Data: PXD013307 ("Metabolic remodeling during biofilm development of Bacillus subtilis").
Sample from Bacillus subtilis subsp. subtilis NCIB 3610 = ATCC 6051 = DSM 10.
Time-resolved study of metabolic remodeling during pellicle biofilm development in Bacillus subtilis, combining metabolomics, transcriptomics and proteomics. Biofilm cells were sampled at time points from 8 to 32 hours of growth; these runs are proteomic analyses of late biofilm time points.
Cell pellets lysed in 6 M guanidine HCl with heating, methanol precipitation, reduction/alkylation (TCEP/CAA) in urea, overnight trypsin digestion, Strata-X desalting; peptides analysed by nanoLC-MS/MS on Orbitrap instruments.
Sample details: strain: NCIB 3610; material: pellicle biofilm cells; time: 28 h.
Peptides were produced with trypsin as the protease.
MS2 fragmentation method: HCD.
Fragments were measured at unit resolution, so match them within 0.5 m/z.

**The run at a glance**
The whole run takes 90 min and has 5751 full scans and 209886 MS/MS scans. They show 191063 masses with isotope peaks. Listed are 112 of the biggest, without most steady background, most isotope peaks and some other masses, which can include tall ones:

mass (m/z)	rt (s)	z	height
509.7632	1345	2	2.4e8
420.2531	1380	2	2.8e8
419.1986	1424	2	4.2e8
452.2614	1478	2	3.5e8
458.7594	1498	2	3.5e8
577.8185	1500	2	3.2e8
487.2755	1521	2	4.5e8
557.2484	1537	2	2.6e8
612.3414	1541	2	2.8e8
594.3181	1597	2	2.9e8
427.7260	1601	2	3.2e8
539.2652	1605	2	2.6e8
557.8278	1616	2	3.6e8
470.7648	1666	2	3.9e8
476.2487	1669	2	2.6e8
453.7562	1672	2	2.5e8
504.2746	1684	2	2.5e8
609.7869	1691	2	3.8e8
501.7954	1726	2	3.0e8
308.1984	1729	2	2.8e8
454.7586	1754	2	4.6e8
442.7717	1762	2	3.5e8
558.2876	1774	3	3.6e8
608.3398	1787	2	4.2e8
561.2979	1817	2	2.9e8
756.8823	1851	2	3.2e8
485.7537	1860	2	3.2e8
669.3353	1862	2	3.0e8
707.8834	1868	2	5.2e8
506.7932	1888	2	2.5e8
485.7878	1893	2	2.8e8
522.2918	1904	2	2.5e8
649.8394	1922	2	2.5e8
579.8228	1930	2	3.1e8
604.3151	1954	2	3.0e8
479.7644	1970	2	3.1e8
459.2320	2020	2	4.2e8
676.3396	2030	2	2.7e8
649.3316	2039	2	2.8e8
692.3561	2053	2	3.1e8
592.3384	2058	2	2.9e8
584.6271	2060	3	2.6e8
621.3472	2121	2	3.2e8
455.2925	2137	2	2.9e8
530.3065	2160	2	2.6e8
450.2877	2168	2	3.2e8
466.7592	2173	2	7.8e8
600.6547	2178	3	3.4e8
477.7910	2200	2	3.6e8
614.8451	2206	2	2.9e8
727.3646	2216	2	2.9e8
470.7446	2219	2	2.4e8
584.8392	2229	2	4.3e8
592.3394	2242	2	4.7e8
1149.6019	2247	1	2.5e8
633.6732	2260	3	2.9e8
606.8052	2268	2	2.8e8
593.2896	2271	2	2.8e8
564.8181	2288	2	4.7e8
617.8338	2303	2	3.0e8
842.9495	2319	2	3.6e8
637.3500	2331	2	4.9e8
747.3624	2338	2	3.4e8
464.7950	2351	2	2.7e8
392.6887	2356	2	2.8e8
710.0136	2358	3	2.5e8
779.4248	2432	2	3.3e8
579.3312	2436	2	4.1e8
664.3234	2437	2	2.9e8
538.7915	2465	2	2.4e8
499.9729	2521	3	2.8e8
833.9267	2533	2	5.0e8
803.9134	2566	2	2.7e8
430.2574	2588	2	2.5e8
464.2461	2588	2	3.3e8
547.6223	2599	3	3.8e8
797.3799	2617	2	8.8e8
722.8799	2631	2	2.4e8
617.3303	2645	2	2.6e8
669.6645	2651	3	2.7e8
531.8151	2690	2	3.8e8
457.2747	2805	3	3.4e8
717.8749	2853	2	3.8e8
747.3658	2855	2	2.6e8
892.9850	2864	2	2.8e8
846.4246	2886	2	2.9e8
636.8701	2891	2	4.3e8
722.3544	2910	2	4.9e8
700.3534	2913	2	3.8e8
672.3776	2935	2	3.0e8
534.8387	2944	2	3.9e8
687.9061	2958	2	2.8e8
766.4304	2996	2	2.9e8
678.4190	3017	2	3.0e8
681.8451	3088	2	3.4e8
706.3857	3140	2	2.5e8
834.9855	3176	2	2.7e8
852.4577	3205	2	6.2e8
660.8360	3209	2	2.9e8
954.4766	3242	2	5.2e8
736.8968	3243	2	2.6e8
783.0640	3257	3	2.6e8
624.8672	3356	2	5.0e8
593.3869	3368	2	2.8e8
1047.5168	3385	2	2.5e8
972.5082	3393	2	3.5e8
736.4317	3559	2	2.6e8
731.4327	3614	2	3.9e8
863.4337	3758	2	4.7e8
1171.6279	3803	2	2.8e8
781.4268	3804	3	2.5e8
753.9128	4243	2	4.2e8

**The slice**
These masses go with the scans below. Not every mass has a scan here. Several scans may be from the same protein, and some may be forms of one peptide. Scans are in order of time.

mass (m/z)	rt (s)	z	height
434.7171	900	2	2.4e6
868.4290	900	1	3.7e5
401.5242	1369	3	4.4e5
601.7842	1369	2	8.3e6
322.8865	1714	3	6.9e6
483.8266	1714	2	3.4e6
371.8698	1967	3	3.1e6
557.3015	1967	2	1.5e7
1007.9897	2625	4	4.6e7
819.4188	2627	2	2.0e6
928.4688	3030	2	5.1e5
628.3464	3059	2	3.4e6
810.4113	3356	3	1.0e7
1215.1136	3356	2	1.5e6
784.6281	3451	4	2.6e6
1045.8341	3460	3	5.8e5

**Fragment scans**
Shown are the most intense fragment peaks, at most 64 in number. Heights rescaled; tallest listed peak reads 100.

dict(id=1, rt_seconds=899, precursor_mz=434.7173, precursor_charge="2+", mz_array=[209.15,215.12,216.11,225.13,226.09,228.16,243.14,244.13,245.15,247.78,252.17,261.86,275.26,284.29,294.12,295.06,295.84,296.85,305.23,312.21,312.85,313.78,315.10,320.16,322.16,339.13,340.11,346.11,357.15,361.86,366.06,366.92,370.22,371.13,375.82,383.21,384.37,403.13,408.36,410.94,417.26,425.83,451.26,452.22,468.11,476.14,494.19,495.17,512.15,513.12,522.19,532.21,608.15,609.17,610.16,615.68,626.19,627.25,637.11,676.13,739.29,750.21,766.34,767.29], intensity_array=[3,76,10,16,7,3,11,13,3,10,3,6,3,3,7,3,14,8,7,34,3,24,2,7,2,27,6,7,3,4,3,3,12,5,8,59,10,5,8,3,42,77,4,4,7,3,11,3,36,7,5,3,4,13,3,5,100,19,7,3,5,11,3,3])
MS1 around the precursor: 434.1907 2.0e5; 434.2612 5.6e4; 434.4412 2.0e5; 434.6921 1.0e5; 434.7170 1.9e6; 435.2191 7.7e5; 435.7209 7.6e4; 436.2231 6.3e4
Ranked matches:
1. ELNEAHR [98%]
From: Uncharacterized protein YusU (yusU, O32187)
Fragment annotation:
312.21 y2
383.21 y3
512.15 y4
626.19 y5
313.78 y5++
739.29 y6
370.22 y6++
243.14 b2
357.15 b3
294.12 y2-H2O
494.19 y4-H2O
247.78 y4-H2O++
609.17 y5-NH3
225.13 b2-H2O
339.13 b3-H2O
468.11 b4-H2O
215.12 a2
425.83 prec-H2O++
384.37 y3 iso1
513.12 y4 iso1
610.16 y5-NH3 iso1
627.25 y5 iso1

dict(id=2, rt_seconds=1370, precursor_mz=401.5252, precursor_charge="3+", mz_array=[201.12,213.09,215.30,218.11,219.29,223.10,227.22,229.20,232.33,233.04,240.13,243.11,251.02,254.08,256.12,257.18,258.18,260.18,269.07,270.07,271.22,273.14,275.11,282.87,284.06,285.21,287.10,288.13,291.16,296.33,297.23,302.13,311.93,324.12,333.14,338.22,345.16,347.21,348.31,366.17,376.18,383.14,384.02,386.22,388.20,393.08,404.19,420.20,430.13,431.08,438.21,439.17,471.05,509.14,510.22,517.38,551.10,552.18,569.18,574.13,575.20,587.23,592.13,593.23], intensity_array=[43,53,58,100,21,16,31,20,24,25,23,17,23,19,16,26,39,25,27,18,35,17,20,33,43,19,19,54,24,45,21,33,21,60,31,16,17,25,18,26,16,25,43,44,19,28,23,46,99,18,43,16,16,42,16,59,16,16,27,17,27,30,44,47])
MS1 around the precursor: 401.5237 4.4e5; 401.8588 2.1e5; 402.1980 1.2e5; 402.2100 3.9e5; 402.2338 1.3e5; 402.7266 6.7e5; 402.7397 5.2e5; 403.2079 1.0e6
Ranked matches:
1. HWNATYPDAK [99%]
From: Uncharacterized protein YusU (yusU, O32187)
Fragment annotation:
218.11 y2
333.14 y3
430.13 y4
593.23 y5
383.14 y7++
324.12 b2
438.21 b3
509.14 b4
431.08 y4 iso1
439.17 b3 iso1
510.22 b4 iso1

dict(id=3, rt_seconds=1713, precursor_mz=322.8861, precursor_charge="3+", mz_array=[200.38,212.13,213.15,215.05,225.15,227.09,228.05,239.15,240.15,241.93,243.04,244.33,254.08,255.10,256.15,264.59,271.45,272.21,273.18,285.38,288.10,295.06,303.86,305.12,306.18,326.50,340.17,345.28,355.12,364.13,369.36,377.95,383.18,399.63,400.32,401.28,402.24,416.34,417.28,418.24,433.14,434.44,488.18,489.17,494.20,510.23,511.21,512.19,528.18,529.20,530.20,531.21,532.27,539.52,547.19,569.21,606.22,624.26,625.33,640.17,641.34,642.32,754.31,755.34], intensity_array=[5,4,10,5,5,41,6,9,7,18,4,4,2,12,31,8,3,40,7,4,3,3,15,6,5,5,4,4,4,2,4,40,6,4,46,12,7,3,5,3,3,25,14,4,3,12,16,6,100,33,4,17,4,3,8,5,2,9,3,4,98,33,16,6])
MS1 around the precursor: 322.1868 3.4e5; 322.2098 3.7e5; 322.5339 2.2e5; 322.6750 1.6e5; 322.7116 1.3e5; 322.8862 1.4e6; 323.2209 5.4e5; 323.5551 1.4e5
Ranked matches:
1. VLLLQKPR [99%]
From: Uncharacterized Nudix hydrolase YvcI (yvcI, O06972)
Fragment annotation:
272.21 y2
400.32 y3
528.18 y4
264.59 y4++
641.34 y5
754.31 y6
377.95 y6++
434.44 y7++
213.15 b2
255.10 y2-NH3
511.21 y4-NH3
624.26 y5-NH3
401.28 y3 iso1
512.19 y4-NH3 iso1
529.20 y4 iso1
625.33 y5-NH3 iso1
642.32 y5 iso1
755.34 y6 iso1

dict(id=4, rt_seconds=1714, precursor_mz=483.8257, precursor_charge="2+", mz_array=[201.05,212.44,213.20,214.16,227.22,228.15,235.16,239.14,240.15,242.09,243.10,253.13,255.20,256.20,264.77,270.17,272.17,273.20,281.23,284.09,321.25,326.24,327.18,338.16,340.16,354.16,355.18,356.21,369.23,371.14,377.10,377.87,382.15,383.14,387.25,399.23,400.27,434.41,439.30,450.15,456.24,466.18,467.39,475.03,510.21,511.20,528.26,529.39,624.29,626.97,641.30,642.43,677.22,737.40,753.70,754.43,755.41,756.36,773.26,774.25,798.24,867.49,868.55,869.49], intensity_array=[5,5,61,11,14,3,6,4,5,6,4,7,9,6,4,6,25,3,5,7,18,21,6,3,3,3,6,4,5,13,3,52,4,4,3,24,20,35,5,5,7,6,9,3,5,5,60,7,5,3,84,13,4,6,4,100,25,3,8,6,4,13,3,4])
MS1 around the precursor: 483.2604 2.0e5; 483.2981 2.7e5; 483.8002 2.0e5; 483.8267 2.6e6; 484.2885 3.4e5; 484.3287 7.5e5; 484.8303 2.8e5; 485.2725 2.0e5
Same neutral mass as scan 3, in a different charge state and at about the same time. The peaks in common include scan 3's b2, y2, y3, y4, y5, y6, y6++ and y7++.
Ranked matches:
1. VLLLQKPR [99%]
From: Uncharacterized Nudix hydrolase YvcI (yvcI, O06972)
Fragment annotation:
272.17 y2
400.27 y3
528.26 y4
641.30 y5
321.25 y5++
754.43 y6
377.87 y6++
867.49 y7
434.41 y7++
213.20 b2
326.24 b3
439.30 b4
255.20 y2-NH3
737.40 y6-NH3
529.39 y4 iso1
642.43 y5 iso1
755.41 y6 iso1
868.55 y7 iso1

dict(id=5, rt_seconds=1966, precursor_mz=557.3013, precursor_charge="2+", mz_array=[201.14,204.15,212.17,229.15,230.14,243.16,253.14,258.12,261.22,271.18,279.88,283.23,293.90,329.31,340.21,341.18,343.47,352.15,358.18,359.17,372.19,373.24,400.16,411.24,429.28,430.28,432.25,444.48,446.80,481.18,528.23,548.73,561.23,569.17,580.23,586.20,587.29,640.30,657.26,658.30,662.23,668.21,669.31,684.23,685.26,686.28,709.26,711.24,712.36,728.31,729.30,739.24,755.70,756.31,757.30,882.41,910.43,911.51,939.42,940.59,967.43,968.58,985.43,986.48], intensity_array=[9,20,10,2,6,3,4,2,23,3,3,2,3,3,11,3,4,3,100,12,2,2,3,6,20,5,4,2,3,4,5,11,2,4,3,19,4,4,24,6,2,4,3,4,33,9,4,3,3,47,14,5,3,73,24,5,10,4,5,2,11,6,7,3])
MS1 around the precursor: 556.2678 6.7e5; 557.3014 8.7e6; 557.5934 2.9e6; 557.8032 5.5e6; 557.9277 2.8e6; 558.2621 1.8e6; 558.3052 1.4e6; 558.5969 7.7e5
Ranked matches:
1. RGWWVAPGGK [99%]
From: Uncharacterized Nudix hydrolase YvcI (yvcI, O06972)
Fragment annotation:
204.15 y2
261.22 y3
358.18 y4
429.28 y5
528.23 y6
400.16 b3
586.20 b4
685.26 b5
756.31 b6
910.43 b8
967.43 b9
243.16 y3-H2O
340.21 y4-H2O
411.24 y5-H2O
569.17 b4-NH3
668.21 b5-NH3
739.24 b6-NH3
372.19 a3
359.17 y4 iso1
430.28 y5 iso1
587.29 b4 iso1
686.28 b5 iso1
757.30 b6 iso1
911.51 b8 iso1
968.58 b9 iso1

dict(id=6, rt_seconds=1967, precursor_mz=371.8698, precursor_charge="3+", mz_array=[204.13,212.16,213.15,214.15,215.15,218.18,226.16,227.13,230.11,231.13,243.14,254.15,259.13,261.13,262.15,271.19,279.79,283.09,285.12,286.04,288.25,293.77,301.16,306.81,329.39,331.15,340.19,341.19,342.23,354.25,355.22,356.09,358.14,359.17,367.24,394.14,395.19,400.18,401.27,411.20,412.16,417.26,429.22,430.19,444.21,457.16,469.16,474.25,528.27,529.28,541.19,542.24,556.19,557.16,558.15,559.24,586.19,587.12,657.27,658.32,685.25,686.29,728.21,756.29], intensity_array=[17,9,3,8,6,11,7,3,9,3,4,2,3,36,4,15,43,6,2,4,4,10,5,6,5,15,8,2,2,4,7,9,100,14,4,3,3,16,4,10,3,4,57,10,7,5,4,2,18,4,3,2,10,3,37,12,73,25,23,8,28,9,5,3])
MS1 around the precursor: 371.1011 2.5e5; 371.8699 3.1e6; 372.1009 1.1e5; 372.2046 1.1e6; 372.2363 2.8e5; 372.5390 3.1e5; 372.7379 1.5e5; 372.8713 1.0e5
Same neutral mass as scan 5, in a different charge state and at about the same time. Shared peaks include that scan's b4, b5, b6, y2, y3, y4, y5 and y6.
Ranked matches:
1. RGWWVAPGGK [99%]
From: Uncharacterized Nudix hydrolase YvcI (yvcI, O06972)
Fragment annotation:
204.13 y2
261.13 y3
358.14 y4
429.22 y5
528.27 y6
214.15 b2
400.18 b3
586.19 b4
293.77 b4++
685.25 b5
756.29 b6
243.14 y3-H2O
340.19 y4-H2O
359.17 y4 iso1
401.27 b3 iso1
430.19 y5 iso1
529.28 y6 iso1
587.12 b4 iso1
686.29 b5 iso1

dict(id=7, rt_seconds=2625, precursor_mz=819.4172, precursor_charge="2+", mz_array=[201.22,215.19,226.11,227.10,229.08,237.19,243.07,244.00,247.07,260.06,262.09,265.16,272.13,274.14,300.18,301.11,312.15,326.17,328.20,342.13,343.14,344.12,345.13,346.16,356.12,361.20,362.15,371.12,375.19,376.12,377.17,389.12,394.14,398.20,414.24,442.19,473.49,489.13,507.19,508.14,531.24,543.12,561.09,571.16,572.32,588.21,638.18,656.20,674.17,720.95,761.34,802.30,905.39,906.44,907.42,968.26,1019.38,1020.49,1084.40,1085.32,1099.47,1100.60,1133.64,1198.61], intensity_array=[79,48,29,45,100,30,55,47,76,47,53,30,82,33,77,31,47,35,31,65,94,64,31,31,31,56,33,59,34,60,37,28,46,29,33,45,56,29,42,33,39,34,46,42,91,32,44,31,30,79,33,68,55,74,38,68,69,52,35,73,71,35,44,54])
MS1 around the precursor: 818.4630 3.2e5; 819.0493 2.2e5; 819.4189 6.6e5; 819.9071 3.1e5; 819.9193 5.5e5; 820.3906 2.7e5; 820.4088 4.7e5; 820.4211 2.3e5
Ranked matches:
1. YTELLLGETNDELK [90%]
From: Uncharacterized protein YusU (yusU, O32187)
Fragment annotation:
260.06 y2
389.12 y3
905.39 y8
265.16 b2
394.14 b3
507.19 b4
247.07 b2-H2O
376.12 b3-H2O
489.13 b4-H2O
237.19 a2

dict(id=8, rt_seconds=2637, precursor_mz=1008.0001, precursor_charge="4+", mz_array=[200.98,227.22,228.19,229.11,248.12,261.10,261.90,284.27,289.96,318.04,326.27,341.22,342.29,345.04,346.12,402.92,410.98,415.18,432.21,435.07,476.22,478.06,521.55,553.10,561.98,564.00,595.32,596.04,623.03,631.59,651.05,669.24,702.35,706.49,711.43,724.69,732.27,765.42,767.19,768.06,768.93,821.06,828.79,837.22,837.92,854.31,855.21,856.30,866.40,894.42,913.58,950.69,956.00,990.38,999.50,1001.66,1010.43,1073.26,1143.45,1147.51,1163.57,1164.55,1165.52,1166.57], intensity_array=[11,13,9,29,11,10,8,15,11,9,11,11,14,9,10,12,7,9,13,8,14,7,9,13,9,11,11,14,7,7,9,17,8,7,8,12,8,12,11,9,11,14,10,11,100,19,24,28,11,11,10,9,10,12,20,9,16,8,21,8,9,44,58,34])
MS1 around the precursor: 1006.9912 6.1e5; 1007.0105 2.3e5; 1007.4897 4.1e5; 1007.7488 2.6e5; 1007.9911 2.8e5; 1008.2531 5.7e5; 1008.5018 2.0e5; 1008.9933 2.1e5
Ranked matches: no confident match

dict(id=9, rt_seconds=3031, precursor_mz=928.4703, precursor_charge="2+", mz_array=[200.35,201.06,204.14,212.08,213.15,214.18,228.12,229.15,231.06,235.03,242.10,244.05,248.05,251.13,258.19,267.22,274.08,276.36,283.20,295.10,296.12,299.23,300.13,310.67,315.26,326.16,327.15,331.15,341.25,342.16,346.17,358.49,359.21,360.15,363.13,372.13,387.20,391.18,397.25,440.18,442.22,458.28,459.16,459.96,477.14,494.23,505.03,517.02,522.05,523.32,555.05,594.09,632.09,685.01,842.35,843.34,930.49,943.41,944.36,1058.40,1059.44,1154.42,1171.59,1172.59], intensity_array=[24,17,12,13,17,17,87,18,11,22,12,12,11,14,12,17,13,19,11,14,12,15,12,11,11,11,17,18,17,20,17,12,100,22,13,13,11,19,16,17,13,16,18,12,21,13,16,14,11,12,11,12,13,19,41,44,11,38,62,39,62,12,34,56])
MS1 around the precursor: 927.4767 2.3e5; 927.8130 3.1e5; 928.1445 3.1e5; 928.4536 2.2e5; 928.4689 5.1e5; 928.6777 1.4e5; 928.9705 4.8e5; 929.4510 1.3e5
Ranked matches:
1. NLMYYIDTPTQEIVR [99%]
From: Putative sugar lactone lactonase YvrE (yvrE, O34940)
Fragment annotation:
274.08 y2
387.20 y3
842.35 y7
943.41 y8
1058.40 y9
1171.59 y10
228.12 b2
359.21 b3
522.05 b4
685.01 b5
342.16 b3-NH3
505.03 b4-NH3
331.15 a3
494.23 a4
360.15 b3 iso1

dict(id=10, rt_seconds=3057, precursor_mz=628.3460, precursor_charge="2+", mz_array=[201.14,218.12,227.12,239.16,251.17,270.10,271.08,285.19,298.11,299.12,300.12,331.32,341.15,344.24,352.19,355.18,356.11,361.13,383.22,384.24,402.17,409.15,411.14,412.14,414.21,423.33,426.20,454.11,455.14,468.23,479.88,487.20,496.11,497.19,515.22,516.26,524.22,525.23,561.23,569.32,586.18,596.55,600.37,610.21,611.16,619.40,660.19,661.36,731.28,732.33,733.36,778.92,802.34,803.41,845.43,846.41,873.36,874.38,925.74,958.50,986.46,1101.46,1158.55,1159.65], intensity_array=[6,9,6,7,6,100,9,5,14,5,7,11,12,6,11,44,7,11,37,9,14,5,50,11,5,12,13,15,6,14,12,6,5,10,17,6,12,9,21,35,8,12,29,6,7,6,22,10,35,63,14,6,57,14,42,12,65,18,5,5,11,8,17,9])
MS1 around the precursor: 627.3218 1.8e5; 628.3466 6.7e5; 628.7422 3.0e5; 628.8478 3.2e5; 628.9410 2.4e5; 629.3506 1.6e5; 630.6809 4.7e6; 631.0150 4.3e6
Ranked matches:
1. (pyro)-QWILYTHIAK [99%]
From: Uncharacterized protein YusU (yusU, O32187)
Fragment annotation:
218.12 y2
331.32 y3
468.23 y4
569.32 y5
285.19 y5++
732.33 y6
845.43 y7
423.33 y7++
958.50 y8
479.88 y8++
298.11 b2
411.14 b3
524.22 b4
201.14 y2-NH3
414.21 y7-H2O++
270.10 a2
383.22 a3
496.11 a4
619.40 prec-H2O++
412.14 b3 iso1
733.36 y6 iso1
846.41 y7 iso1

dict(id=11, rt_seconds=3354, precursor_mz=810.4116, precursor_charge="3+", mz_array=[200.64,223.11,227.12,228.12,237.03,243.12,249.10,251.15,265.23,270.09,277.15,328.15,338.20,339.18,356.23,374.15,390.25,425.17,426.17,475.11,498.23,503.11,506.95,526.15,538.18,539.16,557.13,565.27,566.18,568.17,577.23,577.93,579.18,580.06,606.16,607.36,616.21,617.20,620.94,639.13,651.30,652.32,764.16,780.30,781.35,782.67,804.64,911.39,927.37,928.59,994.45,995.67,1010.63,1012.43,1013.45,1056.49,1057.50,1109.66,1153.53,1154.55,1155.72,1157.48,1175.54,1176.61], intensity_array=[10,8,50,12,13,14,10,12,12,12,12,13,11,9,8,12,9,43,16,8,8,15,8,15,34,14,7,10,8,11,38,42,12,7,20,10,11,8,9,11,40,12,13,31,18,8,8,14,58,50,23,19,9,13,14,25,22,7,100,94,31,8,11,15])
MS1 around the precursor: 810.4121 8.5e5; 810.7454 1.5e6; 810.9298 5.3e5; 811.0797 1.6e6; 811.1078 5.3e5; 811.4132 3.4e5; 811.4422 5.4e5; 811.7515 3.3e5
Ranked matches:
1. GQGLLHGTFTYTPEFELLSYR [99%]
From: Uncharacterized Nudix hydrolase YvcI (yvcI, O06972)
Fragment annotation:
338.20 y2
425.17 y3
538.18 y4
651.30 y5
780.30 y6
927.37 y7
1056.49 y8
1153.53 y9
577.23 y9++
243.12 b3
356.23 b4
606.16 b6
911.39 b9
1012.43 b10
506.95 b10++
1175.54 b11
1157.48 b11-H2O
328.15 a4
804.64 prec-H2O+++
426.17 y3 iso1
539.16 y4 iso1
607.36 b6 iso1
652.32 y5 iso1
781.35 y6 iso1

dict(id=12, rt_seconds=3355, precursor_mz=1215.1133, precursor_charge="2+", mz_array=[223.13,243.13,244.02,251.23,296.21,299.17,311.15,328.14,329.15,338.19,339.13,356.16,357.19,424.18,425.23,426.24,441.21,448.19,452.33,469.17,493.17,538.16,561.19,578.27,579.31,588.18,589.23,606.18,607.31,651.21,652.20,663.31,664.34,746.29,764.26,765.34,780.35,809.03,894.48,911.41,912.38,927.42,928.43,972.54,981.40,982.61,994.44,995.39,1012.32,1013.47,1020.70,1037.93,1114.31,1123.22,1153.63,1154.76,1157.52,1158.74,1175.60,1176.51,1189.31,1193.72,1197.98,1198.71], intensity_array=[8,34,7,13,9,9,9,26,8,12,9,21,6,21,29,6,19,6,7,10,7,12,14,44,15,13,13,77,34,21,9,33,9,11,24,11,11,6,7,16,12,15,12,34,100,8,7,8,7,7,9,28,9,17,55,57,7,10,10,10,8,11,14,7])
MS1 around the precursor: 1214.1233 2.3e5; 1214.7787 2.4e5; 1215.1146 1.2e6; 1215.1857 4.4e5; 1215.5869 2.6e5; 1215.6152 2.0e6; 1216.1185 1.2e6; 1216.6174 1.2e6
The same neutral mass as scan 11, in a different charge state and at about the same time. The peaks in common include scan 11's b10, b11, y3, y4, y5, y6, y7 and y9.
Ranked matches:
1. GQGLLHGTFTYTPEFELLSYR [99%]
From: Uncharacterized Nudix hydrolase YvcI (yvcI, O06972)
Fragment annotation:
425.23 y3
538.16 y4
651.21 y5
780.35 y6
927.42 y7
1153.63 y9
981.40 y16++
243.13 b3
356.16 b4
469.17 b5
606.18 b6
663.31 b7
764.26 b8
911.41 b9
1012.32 b10
1175.60 b11
452.33 b5-NH3
588.18 b6-H2O
746.29 b8-H2O
894.48 b9-NH3
994.44 b10-H2O
995.39 b10-NH3
1157.52 b11-H2O
328.14 a4
441.21 a5
578.27 a6
338.19 y2 or b4-H2O
357.19 b4 iso1
426.24 y3 iso1
607.31 b6 iso1
652.20 y5 iso1
664.34 b7 iso1
765.34 b8 iso1
912.38 b9 iso1

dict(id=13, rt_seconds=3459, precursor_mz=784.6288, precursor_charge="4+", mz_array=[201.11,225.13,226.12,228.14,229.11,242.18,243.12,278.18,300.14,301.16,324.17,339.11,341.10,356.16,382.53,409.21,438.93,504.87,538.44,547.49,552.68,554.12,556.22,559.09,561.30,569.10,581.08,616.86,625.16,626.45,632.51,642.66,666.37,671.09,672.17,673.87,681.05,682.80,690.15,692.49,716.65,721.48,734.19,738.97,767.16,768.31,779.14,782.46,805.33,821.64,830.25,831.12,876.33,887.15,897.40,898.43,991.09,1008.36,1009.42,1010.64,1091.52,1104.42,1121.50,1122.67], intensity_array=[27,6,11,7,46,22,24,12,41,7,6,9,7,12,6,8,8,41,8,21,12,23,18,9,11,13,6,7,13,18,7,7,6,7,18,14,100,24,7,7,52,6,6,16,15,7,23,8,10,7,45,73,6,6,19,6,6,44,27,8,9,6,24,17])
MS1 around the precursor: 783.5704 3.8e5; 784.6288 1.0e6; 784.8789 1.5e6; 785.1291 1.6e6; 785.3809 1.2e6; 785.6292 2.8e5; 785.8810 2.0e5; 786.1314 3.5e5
Ranked matches:
1. LQWHDVNDIQNLPMAPGDGHILDFMMK [99%]
From: Uncharacterized Nudix hydrolase YvcI (yvcI, O06972)
Fragment annotation:
278.18 y2
409.21 y3
556.22 y4
897.40 y7
1091.52 y9
681.05 y12++
716.65 y13++
830.25 y15++
554.12 y15+++
887.15 y16++
242.18 b2
504.87 b8++
1121.50 b9
561.30 b9++
625.16 b10++
682.80 b11++
738.97 b12++
225.13 b2-NH3
876.33 b7-NH3
1104.42 b9-NH3
898.43 y7 iso1
1122.67 b9 iso1

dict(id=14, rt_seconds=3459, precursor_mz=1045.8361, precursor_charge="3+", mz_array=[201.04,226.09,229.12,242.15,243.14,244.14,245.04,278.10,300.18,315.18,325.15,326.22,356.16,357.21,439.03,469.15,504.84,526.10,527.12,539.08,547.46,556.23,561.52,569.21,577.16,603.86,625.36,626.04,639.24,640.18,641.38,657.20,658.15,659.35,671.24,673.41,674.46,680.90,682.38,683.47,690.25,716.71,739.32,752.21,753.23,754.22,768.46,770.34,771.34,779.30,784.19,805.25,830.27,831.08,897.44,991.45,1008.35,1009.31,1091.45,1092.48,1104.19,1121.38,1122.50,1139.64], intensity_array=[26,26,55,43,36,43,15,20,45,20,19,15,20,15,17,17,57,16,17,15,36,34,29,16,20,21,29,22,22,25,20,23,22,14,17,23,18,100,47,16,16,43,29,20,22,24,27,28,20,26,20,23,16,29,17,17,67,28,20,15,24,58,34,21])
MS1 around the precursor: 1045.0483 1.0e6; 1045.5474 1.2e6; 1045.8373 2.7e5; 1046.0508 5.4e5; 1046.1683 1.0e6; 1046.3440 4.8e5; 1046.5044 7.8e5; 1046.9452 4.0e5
Same neutral mass as scan 13, in a different charge state and at about the same time. The peaks in common include that scan's b11++, y2, y4, y7, y9, y12++, y13++ and y15++.
Ranked matches:
1. LQWHDVNDIQNLPMAPGDGHILDFMMK [99%]
From: Uncharacterized Nudix hydrolase YvcI (yvcI, O06972)
Fragment annotation:
278.10 y2
556.23 y4
671.24 y5
784.19 y6
897.44 y7
1091.45 y9
603.86 y10++
680.90 y12++
716.71 y13++
830.27 y15++
242.15 b2
779.30 b6
1008.35 b8
504.84 b8++
1121.38 b9
625.36 b10++
682.38 b11++
1009.31 b8 iso1
1092.48 y9 iso1
1122.50 b9 iso1

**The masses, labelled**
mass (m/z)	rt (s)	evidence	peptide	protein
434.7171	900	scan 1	ELNEAHR	yusU
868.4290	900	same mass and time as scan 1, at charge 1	ELNEAHR	yusU
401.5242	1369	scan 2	HWNATYPDAK	yusU
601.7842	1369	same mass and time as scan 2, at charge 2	HWNATYPDAK	yusU
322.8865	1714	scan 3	VLLLQKPR	yvcI
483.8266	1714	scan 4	VLLLQKPR	yvcI
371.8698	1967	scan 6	RGWWVAPGGK	yvcI
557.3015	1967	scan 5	RGWWVAPGGK	yvcI
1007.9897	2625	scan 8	unknown	-
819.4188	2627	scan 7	YTELLLGETNDELK	yusU
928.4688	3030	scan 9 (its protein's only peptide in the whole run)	NLMYYIDTPTQEIVR	yvrE (rests on one peptide)
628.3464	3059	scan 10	(pyro)-QWILYTHIAK	yusU
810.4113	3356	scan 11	GQGLLHGTFTYTPEFELLSYR	yvcI
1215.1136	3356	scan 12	GQGLLHGTFTYTPEFELLSYR	yvcI
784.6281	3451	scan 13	LQWHDVNDIQNLPMAPGDGHILDFMMK	yvcI
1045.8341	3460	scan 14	LQWHDVNDIQNLPMAPGDGHILDFMMK	yvcI

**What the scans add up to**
- Scans 1, 2, 7 and 10: 4 peptides of Uncharacterized protein YusU (yusU, O32187). These scans cover residues 30-43, 48-57, 65-74 and 86-92 of its 95 residues.
- Scans 3, 4, 5, 6, 11, 12, 13 and 14: 4 peptides of Uncharacterized Nudix hydrolase YvcI (yvcI, O06972). These scans cover residues 18-35 and 104-151 of its 158 residues.